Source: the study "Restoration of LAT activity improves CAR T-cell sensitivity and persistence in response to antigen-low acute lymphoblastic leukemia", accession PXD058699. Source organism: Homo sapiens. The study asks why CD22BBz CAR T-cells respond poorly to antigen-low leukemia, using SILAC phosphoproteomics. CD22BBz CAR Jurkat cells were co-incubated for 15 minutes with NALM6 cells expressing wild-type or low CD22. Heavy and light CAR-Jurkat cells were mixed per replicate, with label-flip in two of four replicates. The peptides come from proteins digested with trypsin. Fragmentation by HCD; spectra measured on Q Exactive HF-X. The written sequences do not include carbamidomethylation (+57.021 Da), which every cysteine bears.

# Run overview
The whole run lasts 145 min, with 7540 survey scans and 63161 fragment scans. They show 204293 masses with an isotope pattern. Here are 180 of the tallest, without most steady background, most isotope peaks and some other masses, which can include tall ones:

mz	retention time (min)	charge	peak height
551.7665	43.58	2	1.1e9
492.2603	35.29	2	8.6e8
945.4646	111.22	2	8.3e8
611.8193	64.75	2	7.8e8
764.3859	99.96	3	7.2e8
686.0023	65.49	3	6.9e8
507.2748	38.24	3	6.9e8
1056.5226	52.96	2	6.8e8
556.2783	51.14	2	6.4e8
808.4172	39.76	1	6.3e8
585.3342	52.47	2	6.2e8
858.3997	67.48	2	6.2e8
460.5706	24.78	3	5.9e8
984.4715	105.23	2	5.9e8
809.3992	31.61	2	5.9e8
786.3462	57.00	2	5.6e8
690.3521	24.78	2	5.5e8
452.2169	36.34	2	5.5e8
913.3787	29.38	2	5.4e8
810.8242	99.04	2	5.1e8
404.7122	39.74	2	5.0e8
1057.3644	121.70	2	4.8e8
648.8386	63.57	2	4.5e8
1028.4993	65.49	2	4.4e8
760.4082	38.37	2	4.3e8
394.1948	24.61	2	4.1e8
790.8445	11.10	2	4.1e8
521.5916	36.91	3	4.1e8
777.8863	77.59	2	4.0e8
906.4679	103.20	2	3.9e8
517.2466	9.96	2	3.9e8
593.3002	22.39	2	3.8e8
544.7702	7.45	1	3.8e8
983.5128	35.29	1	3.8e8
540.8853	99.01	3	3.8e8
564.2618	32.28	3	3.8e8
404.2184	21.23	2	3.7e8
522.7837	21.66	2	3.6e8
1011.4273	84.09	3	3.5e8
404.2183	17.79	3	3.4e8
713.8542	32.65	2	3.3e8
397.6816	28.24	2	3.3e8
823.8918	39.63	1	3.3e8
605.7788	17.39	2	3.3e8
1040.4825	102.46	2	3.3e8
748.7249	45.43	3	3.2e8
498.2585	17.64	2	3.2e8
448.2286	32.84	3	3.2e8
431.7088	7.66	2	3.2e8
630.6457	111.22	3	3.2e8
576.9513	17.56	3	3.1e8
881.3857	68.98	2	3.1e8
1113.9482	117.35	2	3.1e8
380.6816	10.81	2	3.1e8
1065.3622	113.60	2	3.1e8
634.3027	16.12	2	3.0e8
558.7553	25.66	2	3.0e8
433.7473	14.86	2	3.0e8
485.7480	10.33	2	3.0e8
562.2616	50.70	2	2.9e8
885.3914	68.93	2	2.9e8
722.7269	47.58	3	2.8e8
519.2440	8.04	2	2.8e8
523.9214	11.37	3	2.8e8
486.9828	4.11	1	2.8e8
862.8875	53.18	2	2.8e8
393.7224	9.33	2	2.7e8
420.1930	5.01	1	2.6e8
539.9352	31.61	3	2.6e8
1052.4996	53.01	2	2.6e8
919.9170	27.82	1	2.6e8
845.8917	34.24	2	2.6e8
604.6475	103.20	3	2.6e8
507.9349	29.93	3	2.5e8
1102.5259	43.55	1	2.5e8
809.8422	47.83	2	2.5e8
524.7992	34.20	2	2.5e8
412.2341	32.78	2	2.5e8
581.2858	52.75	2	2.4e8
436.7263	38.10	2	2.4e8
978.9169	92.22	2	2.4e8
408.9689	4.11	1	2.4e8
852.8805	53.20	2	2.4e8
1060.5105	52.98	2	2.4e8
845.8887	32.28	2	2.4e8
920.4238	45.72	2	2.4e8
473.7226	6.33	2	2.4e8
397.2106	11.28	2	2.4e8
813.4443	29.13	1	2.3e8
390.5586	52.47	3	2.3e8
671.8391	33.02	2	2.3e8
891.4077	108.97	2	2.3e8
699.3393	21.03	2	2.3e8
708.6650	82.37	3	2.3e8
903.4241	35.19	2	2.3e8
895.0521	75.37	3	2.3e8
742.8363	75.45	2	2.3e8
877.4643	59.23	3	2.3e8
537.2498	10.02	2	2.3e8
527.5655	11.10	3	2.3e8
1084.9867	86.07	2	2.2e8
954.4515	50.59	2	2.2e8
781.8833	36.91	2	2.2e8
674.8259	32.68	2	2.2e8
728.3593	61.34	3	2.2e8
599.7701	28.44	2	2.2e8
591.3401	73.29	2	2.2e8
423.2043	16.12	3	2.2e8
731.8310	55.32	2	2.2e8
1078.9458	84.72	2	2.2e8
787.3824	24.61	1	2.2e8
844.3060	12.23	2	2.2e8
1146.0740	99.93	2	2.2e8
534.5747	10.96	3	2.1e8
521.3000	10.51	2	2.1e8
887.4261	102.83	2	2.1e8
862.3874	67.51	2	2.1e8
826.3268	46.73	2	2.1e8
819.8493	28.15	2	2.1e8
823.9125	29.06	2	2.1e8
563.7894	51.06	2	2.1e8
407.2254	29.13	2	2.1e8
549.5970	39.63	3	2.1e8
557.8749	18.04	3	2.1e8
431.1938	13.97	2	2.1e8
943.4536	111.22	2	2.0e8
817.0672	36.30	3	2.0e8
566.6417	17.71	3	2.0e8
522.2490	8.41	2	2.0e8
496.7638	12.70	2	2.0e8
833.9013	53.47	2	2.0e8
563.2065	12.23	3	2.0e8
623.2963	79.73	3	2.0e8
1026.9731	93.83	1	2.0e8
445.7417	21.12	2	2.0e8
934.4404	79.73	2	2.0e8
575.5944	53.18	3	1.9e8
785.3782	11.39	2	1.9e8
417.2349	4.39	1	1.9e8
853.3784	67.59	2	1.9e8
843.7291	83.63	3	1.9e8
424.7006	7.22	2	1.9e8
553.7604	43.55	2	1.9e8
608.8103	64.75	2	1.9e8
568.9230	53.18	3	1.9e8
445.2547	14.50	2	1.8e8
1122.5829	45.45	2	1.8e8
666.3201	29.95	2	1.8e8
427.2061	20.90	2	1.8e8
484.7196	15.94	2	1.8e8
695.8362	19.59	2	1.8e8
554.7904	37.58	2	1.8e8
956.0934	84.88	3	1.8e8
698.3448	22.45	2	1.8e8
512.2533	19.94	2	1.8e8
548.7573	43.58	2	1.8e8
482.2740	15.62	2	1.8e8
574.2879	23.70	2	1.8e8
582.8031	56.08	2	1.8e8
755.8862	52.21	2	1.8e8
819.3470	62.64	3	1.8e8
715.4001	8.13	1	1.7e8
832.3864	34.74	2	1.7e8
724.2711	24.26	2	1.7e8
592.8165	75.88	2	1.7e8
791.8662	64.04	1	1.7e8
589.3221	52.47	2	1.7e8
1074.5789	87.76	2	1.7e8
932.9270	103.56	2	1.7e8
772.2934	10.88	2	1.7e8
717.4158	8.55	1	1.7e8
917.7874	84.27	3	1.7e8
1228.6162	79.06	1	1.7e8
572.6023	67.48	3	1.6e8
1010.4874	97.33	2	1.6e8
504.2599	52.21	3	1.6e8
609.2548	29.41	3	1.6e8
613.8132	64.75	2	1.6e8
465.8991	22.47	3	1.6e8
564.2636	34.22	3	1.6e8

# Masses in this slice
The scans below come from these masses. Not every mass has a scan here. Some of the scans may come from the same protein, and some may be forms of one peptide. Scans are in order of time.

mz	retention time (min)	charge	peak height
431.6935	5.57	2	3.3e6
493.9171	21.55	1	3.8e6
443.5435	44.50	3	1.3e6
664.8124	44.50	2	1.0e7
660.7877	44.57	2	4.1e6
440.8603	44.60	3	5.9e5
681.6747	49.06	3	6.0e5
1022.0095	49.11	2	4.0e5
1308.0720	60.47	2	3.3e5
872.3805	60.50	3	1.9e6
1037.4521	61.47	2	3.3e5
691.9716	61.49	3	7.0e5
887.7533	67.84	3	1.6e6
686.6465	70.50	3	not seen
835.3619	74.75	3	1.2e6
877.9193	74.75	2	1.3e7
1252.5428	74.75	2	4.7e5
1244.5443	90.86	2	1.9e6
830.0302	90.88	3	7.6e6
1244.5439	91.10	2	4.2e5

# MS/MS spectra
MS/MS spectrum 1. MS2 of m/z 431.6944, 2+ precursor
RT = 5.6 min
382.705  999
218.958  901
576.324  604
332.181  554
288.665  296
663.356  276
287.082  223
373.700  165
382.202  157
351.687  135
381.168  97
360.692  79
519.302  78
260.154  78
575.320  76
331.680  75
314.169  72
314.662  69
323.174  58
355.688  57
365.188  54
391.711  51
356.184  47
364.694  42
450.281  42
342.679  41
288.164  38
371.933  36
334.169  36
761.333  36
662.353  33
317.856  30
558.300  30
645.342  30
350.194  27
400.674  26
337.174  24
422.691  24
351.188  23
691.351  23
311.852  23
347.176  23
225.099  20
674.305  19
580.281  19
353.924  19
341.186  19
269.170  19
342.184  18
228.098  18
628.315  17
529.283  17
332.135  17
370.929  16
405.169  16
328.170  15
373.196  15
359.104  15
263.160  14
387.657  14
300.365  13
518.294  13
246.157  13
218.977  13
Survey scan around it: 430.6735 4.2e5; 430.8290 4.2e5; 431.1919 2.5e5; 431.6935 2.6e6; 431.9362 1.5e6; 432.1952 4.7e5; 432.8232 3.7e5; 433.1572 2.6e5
Candidate: no reliable match

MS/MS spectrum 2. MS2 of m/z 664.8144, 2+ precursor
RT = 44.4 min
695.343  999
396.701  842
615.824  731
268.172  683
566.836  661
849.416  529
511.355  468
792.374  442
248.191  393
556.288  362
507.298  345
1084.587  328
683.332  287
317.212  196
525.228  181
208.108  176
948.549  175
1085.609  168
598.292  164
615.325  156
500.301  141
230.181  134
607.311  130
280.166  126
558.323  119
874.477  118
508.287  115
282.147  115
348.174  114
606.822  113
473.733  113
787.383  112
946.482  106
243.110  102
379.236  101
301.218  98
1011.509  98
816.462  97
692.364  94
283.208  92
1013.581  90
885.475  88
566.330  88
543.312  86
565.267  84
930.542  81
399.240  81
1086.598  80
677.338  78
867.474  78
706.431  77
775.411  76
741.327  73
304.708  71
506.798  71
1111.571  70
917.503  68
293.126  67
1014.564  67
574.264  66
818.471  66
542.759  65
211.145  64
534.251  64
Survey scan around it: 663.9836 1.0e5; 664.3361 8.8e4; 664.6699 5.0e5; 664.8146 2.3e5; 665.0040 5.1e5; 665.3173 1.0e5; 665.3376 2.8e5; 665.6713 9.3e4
Candidate: FS(ph)PIQEK(+4)S(ph)PK(+4)
Certainty: probable, 85%
Lower-ranked matches: something unlisted, outside chance, 15%
Labelled peaks: [(230.18, "y(2)-H2O"), (248.19, "y(2)"), (317.21, "y(3)-H3PO4"), (615.82, "precursor-H3PO4^2+"), (706.43, "y(6)-H3PO4"), (787.38, "y(6)-NH3"), (816.46, "b(7)-H3PO4"), (917.50, "y(7)"), (1014.56, "y(8)")]

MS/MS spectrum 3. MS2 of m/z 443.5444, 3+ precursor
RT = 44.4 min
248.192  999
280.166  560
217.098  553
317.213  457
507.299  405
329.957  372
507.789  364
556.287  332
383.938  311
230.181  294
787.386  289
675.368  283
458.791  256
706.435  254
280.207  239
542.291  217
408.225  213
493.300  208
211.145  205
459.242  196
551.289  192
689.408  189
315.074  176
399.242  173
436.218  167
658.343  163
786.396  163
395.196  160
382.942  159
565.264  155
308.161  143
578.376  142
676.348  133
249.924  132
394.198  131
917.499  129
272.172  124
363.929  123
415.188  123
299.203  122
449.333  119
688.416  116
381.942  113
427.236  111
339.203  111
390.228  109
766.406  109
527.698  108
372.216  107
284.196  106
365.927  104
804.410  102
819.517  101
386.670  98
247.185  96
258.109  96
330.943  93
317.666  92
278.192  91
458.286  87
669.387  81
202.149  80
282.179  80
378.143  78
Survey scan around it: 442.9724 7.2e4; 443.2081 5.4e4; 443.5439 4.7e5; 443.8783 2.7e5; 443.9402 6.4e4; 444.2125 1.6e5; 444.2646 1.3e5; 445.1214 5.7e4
Candidate: FS(ph)PIQEK(+4)S(ph)PK(+4)
Certainty: secure, 99%
Labelled peaks: [(217.10, "b(2)-H3PO4"), (230.18, "y(2)-H2O"), (248.19, "y(2)"), (315.07, "b(2)"), (317.21, "y(3)-H3PO4"), (339.20, "PIQ internal"), (372.22, "QEK(+4)-H2O internal"), (378.14, "S(ph)PI internal"), (390.23, "QEK(+4) internal"), (394.20, "y(6)-NH3^2+"), (415.19, "y(3)"), (427.24, "b(4)-H3PO4"), (449.33, "y(4)-H3PO4"), (458.79, "y(8)-H3PO4^2+"), (459.24, "y(7)^2+"), (542.29, "y(9)-H3PO4^2+"), (578.38, "y(5)-H3PO4"), (658.34, "y(5)-H2O"), (676.35, "y(5)"), (706.44, "y(6)-H3PO4"), (786.40, "y(6)-H2O"), (787.39, "y(6)-NH3"), (804.41, "y(6)"), (819.52, "y(7)-H3PO4"), (917.50, "y(7)")]

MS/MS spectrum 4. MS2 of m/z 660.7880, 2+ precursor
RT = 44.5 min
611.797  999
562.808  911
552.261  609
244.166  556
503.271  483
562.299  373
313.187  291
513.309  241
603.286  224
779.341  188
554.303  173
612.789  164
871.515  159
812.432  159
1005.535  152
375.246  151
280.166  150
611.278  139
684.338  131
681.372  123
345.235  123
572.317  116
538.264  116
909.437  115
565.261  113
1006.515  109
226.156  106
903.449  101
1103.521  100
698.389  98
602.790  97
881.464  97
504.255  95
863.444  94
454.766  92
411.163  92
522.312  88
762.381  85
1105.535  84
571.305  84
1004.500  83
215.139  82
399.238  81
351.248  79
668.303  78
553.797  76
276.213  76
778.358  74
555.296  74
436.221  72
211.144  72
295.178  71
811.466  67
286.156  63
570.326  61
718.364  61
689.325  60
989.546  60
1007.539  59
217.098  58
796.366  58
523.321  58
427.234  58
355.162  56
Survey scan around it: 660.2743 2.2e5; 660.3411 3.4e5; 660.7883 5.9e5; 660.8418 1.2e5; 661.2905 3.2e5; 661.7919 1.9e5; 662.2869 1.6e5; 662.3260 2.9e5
Compared with scan 3, this peptide measures about 8.05 Da lighter. Shifted by that mass: that scan's y(5) to 668.30, y(6) to 796.37, y(7) to 909.44.
Candidate: FS(ph)PIQEKS(ph)PK
Certainty: secure, 99%
Labelled peaks: [(217.10, "b(2)-H3PO4"), (226.16, "y(2)-H2O"), (244.17, "y(2)"), (313.19, "y(3)-H3PO4"), (411.16, "y(3)"), (427.23, "b(4)-H3PO4"), (454.77, "y(8)-H3PO4^2+"), (538.26, "y(9)-H3PO4^2+"), (555.30, "b(5)-H3PO4"), (570.33, "y(5)-H3PO4"), (611.80, "precursor-H3PO4^2+"), (668.30, "y(5)"), (684.34, "b(6)-H3PO4"), (698.39, "y(6)-H3PO4"), (778.36, "y(6)-H2O"), (779.34, "y(6)-NH3"), (796.37, "y(6)"), (811.47, "y(7)-H3PO4"), (812.43, "b(7)-H3PO4"), (909.44, "y(7)"), (1006.52, "y(8)")]

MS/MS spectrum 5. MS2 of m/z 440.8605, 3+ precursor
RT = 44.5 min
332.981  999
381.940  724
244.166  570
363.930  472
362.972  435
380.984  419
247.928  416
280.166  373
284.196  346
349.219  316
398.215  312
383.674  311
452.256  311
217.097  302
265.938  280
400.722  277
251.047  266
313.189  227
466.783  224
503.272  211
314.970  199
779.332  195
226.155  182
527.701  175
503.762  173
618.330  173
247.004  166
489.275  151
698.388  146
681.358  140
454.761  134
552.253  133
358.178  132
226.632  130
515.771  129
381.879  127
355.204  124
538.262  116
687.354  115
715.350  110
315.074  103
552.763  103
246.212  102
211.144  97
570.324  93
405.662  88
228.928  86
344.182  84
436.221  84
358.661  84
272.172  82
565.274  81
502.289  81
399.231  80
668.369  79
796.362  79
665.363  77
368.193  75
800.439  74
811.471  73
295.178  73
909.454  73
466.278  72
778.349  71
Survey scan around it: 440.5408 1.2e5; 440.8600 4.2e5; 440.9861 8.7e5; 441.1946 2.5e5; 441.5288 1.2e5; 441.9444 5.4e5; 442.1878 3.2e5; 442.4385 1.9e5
The same neutral mass as scan 4, in a different charge state and at about the same time. The peaks in common include scan 4's y(2), y(6) and y(7).
Candidate: FS(ph)PIQEKS(ph)PK
Certainty: secure, 99%
Labelled peaks: [(217.10, "b(2)-H3PO4"), (226.16, "y(2)-H2O"), (244.17, "y(2)"), (313.19, "y(3)-H3PO4"), (315.07, "b(2)"), (454.76, "y(8)-H3PO4^2+"), (538.26, "y(9)-H3PO4^2+"), (570.32, "y(5)-H3PO4"), (698.39, "y(6)-H3PO4"), (778.35, "y(6)-H2O"), (779.33, "y(6)-NH3"), (796.36, "y(6)"), (811.47, "y(7)-H3PO4"), (909.45, "y(7)")]

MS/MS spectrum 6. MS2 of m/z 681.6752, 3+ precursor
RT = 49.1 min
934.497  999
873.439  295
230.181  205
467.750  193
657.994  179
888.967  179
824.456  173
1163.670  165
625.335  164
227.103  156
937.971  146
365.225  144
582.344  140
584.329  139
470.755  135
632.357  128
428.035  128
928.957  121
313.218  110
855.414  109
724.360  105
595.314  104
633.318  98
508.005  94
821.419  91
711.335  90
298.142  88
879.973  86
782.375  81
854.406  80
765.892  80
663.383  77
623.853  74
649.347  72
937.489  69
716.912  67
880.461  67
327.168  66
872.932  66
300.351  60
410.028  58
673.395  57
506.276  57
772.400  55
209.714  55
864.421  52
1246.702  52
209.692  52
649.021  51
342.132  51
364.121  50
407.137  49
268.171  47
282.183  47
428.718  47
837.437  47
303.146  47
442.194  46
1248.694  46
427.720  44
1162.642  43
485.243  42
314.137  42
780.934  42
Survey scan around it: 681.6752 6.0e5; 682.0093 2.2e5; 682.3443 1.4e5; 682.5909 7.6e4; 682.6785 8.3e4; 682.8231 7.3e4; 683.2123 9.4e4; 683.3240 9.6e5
Candidate: APESQSVT(ph)PK(+4)PLETEPSR(+6)
Certainty: secure, 98%
Labelled peaks: [(227.10, "PE internal"), (230.18, "PK(+4) internal"), (268.17, "y(2)"), (298.14, "b(3)"), (314.14, "PES internal"), (365.23, "y(3)"), (442.19, "PESQ internal"), (467.75, "y(8)^2+"), (506.28, "b(10)-H3PO4^2+"), (582.34, "y(10)^2+"), (595.31, "y(5)"), (623.85, "y(11)-H3PO4^2+"), (649.02, "precursor-H3PO4^3+"), (657.99, "y(17)^3+"), (673.40, "y(12)-H3PO4^2+"), (716.91, "y(13)-H3PO4^2+"), (724.36, "y(6)"), (765.89, "y(13)^2+"), (780.93, "y(14)-H3PO4^2+"), (782.38, "b(8)-H3PO4"), (821.42, "y(14)-NH3^2+"), (824.46, "y(15)-H3PO4^2+"), (837.44, "y(7)"), (864.42, "y(15)-H2O^2+"), (873.44, "y(15)^2+"), (888.97, "y(16)-H3PO4^2+"), (928.96, "y(16)-H2O^2+"), (934.50, "y(8)"), (937.49, "y(17)-H3PO4^2+"), (937.97, "y(16)^2+"), (1163.67, "y(10)"), (1246.70, "y(11)-H3PO4")]

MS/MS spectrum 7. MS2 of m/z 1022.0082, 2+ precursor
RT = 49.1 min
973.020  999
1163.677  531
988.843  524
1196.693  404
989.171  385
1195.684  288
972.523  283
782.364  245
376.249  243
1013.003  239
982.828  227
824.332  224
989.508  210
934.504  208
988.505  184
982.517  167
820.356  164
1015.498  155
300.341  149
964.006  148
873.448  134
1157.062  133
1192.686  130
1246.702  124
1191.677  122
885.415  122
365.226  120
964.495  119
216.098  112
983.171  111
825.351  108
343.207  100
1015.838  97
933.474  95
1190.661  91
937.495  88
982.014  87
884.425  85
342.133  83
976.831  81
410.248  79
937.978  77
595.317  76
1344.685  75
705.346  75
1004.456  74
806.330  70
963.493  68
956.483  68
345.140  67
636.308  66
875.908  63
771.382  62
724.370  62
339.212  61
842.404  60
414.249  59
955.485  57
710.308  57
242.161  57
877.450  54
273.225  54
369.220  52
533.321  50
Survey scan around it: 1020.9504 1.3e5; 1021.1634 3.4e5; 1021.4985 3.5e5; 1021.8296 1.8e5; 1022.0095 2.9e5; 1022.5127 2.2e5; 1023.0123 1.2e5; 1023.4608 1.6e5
Same neutral mass as scan 6, in a different charge state and at about the same time. Shared peaks include that scan's y(3), y(5), y(6), y(8), y(10), y(15)^2+ and y(16)^2+.
Candidate: APESQSVT(ph)PK(+4)PLETEPSR(+6)
Certainty: secure, 98%
Labelled peaks: [(365.23, "y(3)"), (595.32, "y(5)"), (724.37, "y(6)"), (782.36, "b(8)-H3PO4"), (873.45, "y(15)^2+"), (934.50, "y(8)"), (937.50, "y(17)-H3PO4^2+"), (937.98, "y(16)^2+"), (973.02, "precursor-H3PO4^2+"), (1013.00, "precursor-H2O^2+"), (1163.68, "y(10)"), (1246.70, "y(11)-H3PO4"), (1344.69, "y(11)")]

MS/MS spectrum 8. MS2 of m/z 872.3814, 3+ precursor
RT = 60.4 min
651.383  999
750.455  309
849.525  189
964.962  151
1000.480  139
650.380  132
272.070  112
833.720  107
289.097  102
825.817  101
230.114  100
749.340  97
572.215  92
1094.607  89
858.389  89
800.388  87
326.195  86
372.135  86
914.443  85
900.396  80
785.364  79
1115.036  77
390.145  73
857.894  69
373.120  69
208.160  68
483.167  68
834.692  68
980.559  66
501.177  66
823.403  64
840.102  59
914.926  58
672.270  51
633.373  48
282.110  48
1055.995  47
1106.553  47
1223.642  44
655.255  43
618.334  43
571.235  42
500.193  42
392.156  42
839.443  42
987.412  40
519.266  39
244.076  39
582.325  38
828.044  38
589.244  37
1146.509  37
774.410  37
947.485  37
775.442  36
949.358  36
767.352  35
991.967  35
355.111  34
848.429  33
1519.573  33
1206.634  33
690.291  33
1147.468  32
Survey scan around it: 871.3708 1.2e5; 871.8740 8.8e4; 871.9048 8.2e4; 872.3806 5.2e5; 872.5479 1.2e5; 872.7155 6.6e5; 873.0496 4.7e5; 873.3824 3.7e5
Candidate: QCTQATLDSCEENMVVPS(ph)R(+6)DGK(+4)
Certainty: secure, 99%
Labelled peaks: [(208.16, "y(2)"), (230.11, "TQ internal"), (272.07, "b(2)-NH3"), (289.10, "b(2)"), (326.20, "y(6)-H3PO4^2+"), (372.14, "b(3)-H2O"), (373.12, "b(3)-NH3"), (390.15, "b(3)"), (500.19, "b(4)-H2O"), (501.18, "b(4)-NH3"), (571.24, "b(5)-H2O"), (572.22, "b(5)-NH3"), (589.24, "b(5)"), (651.38, "y(6)-H3PO4"), (690.29, "b(6)"), (750.46, "y(7)-H3PO4"), (785.36, "b(7)-H2O"), (800.39, "y(14)-H3PO4^2+"), (848.43, "y(7)"), (849.53, "y(8)-H3PO4"), (857.89, "y(15)-H3PO4^2+"), (858.39, "y(15)-H3PO4^2+ isotope"), (900.40, "b(8)-H2O"), (914.44, "y(16)-H3PO4^2+"), (964.96, "y(17)-H3PO4^2+"), (980.56, "y(9)-H3PO4"), (987.41, "b(9)-H2O"), (1000.48, "y(18)-H3PO4^2+"), (1094.61, "y(10)-H3PO4"), (1115.04, "y(20)-H3PO4^2+"), (1223.64, "y(11)-H3PO4"), (1519.57, "b(13)-H2O")]

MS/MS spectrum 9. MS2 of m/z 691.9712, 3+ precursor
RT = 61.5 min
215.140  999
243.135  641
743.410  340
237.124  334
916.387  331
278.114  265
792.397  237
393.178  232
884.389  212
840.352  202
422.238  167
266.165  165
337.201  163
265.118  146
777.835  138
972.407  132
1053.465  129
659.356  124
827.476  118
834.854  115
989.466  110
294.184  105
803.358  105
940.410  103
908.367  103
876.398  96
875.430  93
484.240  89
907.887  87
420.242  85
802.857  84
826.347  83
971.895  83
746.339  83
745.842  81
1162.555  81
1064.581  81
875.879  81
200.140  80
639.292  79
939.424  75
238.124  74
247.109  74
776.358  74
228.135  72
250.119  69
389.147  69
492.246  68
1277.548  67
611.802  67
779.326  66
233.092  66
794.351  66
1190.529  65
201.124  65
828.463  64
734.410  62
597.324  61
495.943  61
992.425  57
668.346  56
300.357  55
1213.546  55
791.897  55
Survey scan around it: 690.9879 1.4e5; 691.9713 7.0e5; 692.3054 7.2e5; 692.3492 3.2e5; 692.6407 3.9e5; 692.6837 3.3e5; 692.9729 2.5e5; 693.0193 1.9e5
Candidate: LEYNYNSHNVY(ph)IM(ox)ADK(+4)
Certainty: secure, 99%
Labelled peaks: [(215.14, "a(2)"), (243.14, "b(2)"), (250.12, "YN-CO internal"), (266.17, "y(2)"), (278.11, "YN internal"), (337.20, "y(3)"), (420.24, "y(4)-CH4SO"), (484.24, "y(4)"), (597.32, "y(5)"), (639.29, "y(10)^2+"), (776.36, "y(6)-CH4SO"), (777.84, "y(12)^2+"), (779.33, "b(6)-H2O"), (802.86, "y(13)-CH4SO^2+"), (803.36, "y(13)-CH4SO^2+ isotope"), (826.35, "y(13)-NH3^2+"), (834.85, "y(13)^2+"), (840.35, "y(6)"), (884.39, "b(7)"), (907.89, "y(14)-NH3^2+"), (916.39, "y(14)^2+"), (939.42, "y(7)"), (971.90, "y(15)-H2O^2+"), (972.41, "y(15)-NH3^2+"), (989.47, "y(8)-CH4SO"), (1053.47, "y(8)"), (1190.53, "y(9)"), (1277.55, "y(10)")]

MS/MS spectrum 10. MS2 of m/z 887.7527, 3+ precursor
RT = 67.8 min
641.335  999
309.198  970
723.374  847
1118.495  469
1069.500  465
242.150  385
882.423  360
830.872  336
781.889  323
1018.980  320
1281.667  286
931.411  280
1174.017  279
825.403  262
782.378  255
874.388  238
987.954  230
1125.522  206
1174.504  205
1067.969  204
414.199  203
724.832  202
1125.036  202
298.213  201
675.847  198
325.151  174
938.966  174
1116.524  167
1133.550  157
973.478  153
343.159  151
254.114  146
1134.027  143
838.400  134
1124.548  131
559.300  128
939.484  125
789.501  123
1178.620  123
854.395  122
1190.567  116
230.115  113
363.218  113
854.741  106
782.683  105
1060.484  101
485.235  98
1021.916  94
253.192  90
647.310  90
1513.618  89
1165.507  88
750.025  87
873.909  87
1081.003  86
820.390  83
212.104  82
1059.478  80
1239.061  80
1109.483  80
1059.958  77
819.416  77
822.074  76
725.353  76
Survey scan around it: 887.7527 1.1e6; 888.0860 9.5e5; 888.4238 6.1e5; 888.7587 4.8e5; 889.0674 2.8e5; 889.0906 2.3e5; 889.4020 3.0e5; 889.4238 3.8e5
Candidate: ALIQTCLNSPDS(ph)PPR(+6)SDPTTDQR(+6)
Certainty: secure, 99%
Labelled peaks: [(212.10, "QT-H2O internal"), (230.12, "QT internal"), (242.15, "IQ internal"), (298.21, "b(3)"), (309.20, "y(2)"), (641.34, "y(11)^2+"), (675.85, "y(12)-H3PO4^2+"), (723.37, "y(6)"), (724.83, "y(12)^2+"), (781.89, "y(14)-H3PO4^2+"), (820.39, "y(7)-H2O"), (825.40, "y(15)-H3PO4^2+"), (830.87, "y(14)^2+"), (838.40, "y(7)"), (874.39, "y(15)^2+"), (882.42, "y(16)-H3PO4^2+"), (931.41, "y(16)^2+"), (938.97, "y(17)-H3PO4^2+"), (987.95, "y(17)^2+"), (1018.98, "y(18)-H3PO4^2+"), (1060.48, "b(19)-NH3^2+"), (1067.97, "y(18)^2+"), (1069.50, "y(19)-H3PO4^2+"), (1109.48, "y(19)-H2O^2+"), (1118.50, "y(19)^2+"), (1174.02, "y(20)-NH3^2+"), (1239.06, "y(21)^2+"), (1281.67, "y(11)")]

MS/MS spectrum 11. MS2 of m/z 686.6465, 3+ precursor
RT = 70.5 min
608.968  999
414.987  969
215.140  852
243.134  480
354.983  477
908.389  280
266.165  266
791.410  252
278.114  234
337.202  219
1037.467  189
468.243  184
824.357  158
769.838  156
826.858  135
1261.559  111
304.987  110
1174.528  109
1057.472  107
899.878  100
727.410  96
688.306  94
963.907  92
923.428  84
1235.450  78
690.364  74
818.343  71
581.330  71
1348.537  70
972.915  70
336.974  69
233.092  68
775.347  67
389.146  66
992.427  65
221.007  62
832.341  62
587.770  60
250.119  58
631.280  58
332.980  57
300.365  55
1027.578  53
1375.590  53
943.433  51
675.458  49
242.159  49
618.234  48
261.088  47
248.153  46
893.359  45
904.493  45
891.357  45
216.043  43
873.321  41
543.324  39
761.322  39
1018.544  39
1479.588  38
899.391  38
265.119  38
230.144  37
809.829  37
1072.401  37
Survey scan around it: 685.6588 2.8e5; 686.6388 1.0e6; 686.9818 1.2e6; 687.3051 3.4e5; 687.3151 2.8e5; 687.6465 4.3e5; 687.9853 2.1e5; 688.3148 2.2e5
Compared with scan 9, the neutral mass is about 15.97 Da lighter. The peaks in common include that scan's b(2), y(2) and y(3). Moved by the same mass, divided by the ion's charge: that scan's y(10) to 1261.56, y(12)^2+ to 769.84, y(13)^2+ to 826.86, y(14)^2+ to 908.39.
Candidate: LEYNYNSHNVY(ph)IMADK(+4)
Certainty: probable, 90%
Labelled peaks: [(215.14, "a(2)"), (216.04, "Imm-Y(ph)"), (243.13, "b(2)"), (248.15, "y(2)-H2O"), (250.12, "YN-CO internal"), (266.17, "y(2)"), (278.11, "YN internal"), (337.20, "y(3)"), (468.24, "y(4)"), (581.33, "y(5)"), (587.77, "y(9)^2+"), (631.28, "y(10)^2+"), (688.31, "y(11)^2+"), (761.32, "y(12)-NH3^2+"), (769.84, "y(12)^2+"), (818.34, "y(13)-NH3^2+"), (824.36, "y(6)"), (826.86, "y(13)^2+"), (899.39, "y(14)-H2O^2+"), (899.88, "y(14)-NH3^2+"), (908.39, "y(14)^2+"), (923.43, "y(7)"), (963.91, "y(15)-H2O^2+"), (972.92, "y(15)^2+"), (1037.47, "y(8)"), (1174.53, "y(9)"), (1261.56, "y(10)"), (1375.59, "y(11)")]

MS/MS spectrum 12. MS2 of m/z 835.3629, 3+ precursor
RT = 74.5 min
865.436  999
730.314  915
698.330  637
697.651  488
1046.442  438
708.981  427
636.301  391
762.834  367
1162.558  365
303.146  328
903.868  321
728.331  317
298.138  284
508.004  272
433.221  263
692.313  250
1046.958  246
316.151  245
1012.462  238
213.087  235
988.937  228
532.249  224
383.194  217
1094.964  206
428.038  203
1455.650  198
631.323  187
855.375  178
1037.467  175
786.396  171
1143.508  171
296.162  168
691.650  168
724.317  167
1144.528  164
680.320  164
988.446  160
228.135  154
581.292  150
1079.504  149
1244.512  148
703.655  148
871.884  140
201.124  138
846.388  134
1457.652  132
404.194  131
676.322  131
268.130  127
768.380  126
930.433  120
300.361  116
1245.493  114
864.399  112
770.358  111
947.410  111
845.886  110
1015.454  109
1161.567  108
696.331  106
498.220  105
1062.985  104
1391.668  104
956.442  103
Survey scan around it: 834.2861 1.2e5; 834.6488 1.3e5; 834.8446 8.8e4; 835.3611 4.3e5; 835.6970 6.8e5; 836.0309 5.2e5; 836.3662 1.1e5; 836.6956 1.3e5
Candidate: LSDPPTSPSS(ph)PSQMM(ox)PHVQTHF
Certainty: probable, 85%
Lower-ranked matches: LSDPPTSPS(ph)SPSQMM(ox)PHVQTHF, outside chance, 5%; LSDPPTS(ph)PSSPSQMM(ox)PHVQTHF, outside chance, 5%
The doubt is over which residue is modified.
Labelled peaks (best match): [(201.12, "b(2)"), (213.09, "DP internal"), (228.14, "VQ internal"), (296.16, "PPT internal"), (298.14, "b(3)-H2O"), (303.15, "y(2)"), (316.15, "b(3)"), (383.19, "PPTS internal"), (404.19, "y(3)"), (433.22, "y(7)^2+"), (498.22, "y(8)-NH3^2+"), (532.25, "y(4)"), (631.32, "y(5)"), (680.32, "b(7)-H2O"), (696.33, "y(12)-CH4SO^2+"), (698.33, "b(7)"), (728.33, "y(12)^2+"), (730.31, "y(19)^3+"), (762.83, "y(13)-H3PO4^2+"), (768.38, "y(6)"), (865.44, "y(7)"), (903.87, "y(15)^2+"), (1012.46, "y(8)"), (1046.44, "y(18)^2+"), (1079.50, "y(9)-CH4SO"), (1094.96, "y(19)^2+"), (1143.51, "y(9)"), (1455.65, "y(12)")]

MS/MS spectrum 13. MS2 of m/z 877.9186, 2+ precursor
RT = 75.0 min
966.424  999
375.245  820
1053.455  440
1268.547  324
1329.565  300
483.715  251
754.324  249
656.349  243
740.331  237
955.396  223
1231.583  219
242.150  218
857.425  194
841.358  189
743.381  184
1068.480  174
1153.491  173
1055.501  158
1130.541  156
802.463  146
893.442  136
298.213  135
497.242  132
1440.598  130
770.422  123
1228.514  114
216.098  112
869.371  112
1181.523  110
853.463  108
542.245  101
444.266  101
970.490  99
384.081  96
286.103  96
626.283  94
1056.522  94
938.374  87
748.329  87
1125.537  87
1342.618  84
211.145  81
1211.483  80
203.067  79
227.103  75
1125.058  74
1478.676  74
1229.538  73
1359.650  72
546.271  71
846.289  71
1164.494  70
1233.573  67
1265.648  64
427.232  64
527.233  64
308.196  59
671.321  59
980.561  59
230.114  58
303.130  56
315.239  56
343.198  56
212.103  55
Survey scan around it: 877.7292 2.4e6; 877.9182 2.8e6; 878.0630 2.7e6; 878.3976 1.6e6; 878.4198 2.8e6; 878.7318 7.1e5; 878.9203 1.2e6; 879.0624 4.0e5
Candidate: ALIQTCLNSPDS(ph)PPR(+6)
Certainty: secure, 99%
Labelled peaks: [(298.21, "b(3)"), (343.20, "IQT internal"), (375.25, "y(3)"), (444.27, "y(4)-H3PO4"), (542.25, "y(4)"), (656.35, "y(6)-H3PO4"), (743.38, "y(7)-H3PO4"), (754.32, "y(6)"), (841.36, "y(7)"), (857.43, "y(8)-H3PO4"), (938.37, "y(8)-NH3"), (955.40, "y(8)"), (1068.48, "y(9)"), (1130.54, "y(10)-H3PO4"), (1211.48, "y(10)-NH3"), (1228.51, "y(10)"), (1231.58, "y(11)-H3PO4"), (1329.57, "y(11)"), (1359.65, "y(12)-H3PO4"), (1440.60, "y(12)-NH3")]

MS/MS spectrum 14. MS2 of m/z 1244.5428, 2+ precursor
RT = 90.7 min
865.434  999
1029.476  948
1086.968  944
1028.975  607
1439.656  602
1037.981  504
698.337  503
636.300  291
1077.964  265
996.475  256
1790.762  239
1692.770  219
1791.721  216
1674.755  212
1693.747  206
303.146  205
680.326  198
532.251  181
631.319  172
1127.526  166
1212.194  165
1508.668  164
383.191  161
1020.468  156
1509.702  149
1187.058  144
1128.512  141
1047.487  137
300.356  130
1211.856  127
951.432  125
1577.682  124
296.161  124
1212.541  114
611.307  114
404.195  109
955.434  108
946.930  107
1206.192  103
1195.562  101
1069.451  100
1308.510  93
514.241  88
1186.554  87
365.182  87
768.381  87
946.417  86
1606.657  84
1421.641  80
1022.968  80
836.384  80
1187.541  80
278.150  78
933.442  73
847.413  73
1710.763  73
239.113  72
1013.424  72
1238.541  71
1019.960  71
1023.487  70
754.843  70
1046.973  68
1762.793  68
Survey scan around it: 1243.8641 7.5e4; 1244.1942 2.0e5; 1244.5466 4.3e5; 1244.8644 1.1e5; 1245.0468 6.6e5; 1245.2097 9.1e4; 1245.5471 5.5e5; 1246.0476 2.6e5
Against scan 12, this peptide measures about 16.00 Da lighter. Recurring here: that scan's b(7), y(2), y(3), y(4), y(5), y(6) and y(7). Shifted by that mass, divided by the ion's charge: that scan's y(8) to 996.48, y(9) to 1127.53, y(12) to 1439.66, y(19)^2+ to 1086.97.
Candidate: LSDPPTSPSS(ph)PSQMMPHVQTHF
Certainty: secure, 99%
Labelled peaks: [(239.11, "TH internal"), (278.15, "PPT-H2O internal"), (296.16, "PPT internal"), (303.15, "y(2)"), (383.19, "PPTS internal"), (404.20, "y(3)"), (514.24, "y(4)-H2O"), (532.25, "y(4)"), (611.31, "b(6)"), (631.32, "y(5)"), (680.33, "b(7)-H2O"), (698.34, "b(7)"), (754.84, "y(13)-H3PO4^2+"), (768.38, "y(6)"), (865.43, "y(7)"), (996.48, "y(8)"), (1037.98, "y(19)-H3PO4^2+"), (1077.96, "y(19)-H2O^2+"), (1086.97, "y(19)^2+"), (1127.53, "y(9)"), (1195.56, "precursor-H3PO4^2+"), (1238.54, "y(10)-NH3"), (1421.64, "y(12)-H2O"), (1439.66, "y(12)"), (1508.67, "y(13)-H3PO4"), (1606.66, "y(13)"), (1692.77, "y(15)-H3PO4"), (1790.76, "y(15)")]

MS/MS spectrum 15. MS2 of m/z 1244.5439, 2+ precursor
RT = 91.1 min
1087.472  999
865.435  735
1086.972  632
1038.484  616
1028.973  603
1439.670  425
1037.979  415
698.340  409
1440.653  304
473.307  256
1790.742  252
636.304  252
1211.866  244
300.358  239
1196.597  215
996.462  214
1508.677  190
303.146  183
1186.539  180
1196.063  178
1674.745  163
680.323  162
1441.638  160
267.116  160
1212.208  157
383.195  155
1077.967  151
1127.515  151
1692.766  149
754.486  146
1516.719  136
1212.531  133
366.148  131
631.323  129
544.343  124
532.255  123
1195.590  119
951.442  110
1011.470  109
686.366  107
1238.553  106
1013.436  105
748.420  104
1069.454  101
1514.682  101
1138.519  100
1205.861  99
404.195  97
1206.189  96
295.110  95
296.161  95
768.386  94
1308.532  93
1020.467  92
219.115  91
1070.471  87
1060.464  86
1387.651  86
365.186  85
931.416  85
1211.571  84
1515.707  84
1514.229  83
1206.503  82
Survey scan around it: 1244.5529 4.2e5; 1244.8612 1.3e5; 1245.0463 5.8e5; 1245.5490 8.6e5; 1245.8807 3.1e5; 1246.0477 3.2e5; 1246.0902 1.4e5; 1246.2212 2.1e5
Same precursor as scan 14 and at about the same time. Shared peaks include that scan's y(4), y(5), y(6), y(7), y(9), y(12), y(15) and y(19)^2+.
Candidate: LSDPPTSPSS(ph)PSQMMPHVQTHF
Certainty: probable, 90%
Lower-ranked matches: LSDPPTSPS(ph)SPSQMMPHVQTHF, outside chance, 5%
The doubt is over which residue is modified.
Labelled peaks (best match): [(296.16, "PPT internal"), (303.15, "y(2)"), (383.20, "PPTS internal"), (404.20, "y(3)"), (532.26, "y(4)"), (631.32, "y(5)"), (680.32, "b(7)-H2O"), (698.34, "b(7)"), (768.39, "y(6)"), (865.44, "y(7)"), (951.44, "b(10)-H3PO4"), (1037.98, "y(19)-H3PO4^2+"), (1038.48, "y(19)-H3PO4^2+ isotope"), (1077.97, "y(19)-H2O^2+"), (1086.97, "y(19)^2+"), (1087.47, "y(19)^2+ isotope"), (1127.52, "y(9)"), (1238.55, "y(10)-NH3"), (1439.67, "y(12)"), (1508.68, "y(13)-H3PO4"), (1692.77, "y(15)-H3PO4"), (1790.74, "y(15)")]

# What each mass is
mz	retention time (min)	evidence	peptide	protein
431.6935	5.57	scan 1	unlabelled	-
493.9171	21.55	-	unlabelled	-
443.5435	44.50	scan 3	FS(ph)PIQEK(+4)S(ph)PK(+4)	BUB1
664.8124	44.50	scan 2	FS(ph)PIQEK(+4)S(ph)PK(+4)	BUB1
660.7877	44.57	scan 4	FS(ph)PIQEKS(ph)PK	BUB1
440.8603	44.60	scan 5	FS(ph)PIQEKS(ph)PK	BUB1
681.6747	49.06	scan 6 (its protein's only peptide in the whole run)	APESQSVT(ph)PK(+4)PLETEPSR(+6)	SLC41A3 (rests on one peptide)
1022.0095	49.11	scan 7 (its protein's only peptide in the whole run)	APESQSVT(ph)PK(+4)PLETEPSR(+6)	SLC41A3 (rests on one peptide)
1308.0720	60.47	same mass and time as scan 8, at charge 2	QCTQATLDSCEENMVVPS(ph)R(+6)DGK(+4)	BUB1
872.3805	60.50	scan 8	QCTQATLDSCEENMVVPS(ph)R(+6)DGK(+4)	BUB1
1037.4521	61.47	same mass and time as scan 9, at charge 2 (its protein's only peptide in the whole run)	LEYNYNSHNVY(ph)IM(ox)ADK(+4)	GFP (rests on one peptide)
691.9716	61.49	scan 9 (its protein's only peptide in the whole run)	LEYNYNSHNVY(ph)IM(ox)ADK(+4)	GFP (rests on one peptide)
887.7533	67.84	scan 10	ALIQTCLNSPDS(ph)PPR(+6)SDPTTDQR(+6)	SRF
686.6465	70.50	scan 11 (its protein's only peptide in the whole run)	LEYNYNSHNVY(ph)IMADK(+4)	GFP (rests on one peptide)
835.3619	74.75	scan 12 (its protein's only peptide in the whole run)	LSDPPTSPSS(ph)PSQMM(ox)PHVQTHF (site uncertain)	MTM1 (rests on one peptide)
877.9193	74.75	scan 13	ALIQTCLNSPDS(ph)PPR(+6)	SRF
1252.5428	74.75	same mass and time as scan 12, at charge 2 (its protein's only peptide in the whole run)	LSDPPTSPSS(ph)PSQMM(ox)PHVQTHF (site uncertain)	MTM1 (rests on one peptide)
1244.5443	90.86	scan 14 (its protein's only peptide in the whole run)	LSDPPTSPSS(ph)PSQMMPHVQTHF	MTM1 (rests on one peptide)
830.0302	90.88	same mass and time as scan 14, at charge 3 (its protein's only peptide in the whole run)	LSDPPTSPSS(ph)PSQMMPHVQTHF	MTM1 (rests on one peptide)
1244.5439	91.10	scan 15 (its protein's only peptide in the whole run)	LSDPPTSPSS(ph)PSQMMPHVQTHF (site uncertain)	MTM1 (rests on one peptide)

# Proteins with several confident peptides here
- Scans 2, 3, 4, 5 and 8: 2 peptides of Mitotic checkpoint serine/threonine-protein kinase BUB1 (BUB1, O43683). These scans cover residues 632-663 of its 1085 residues.
- Scans 10 and 13: 2 peptides of Serum response factor (SRF, P11831). These scans cover residues 213-235 of its 508 residues.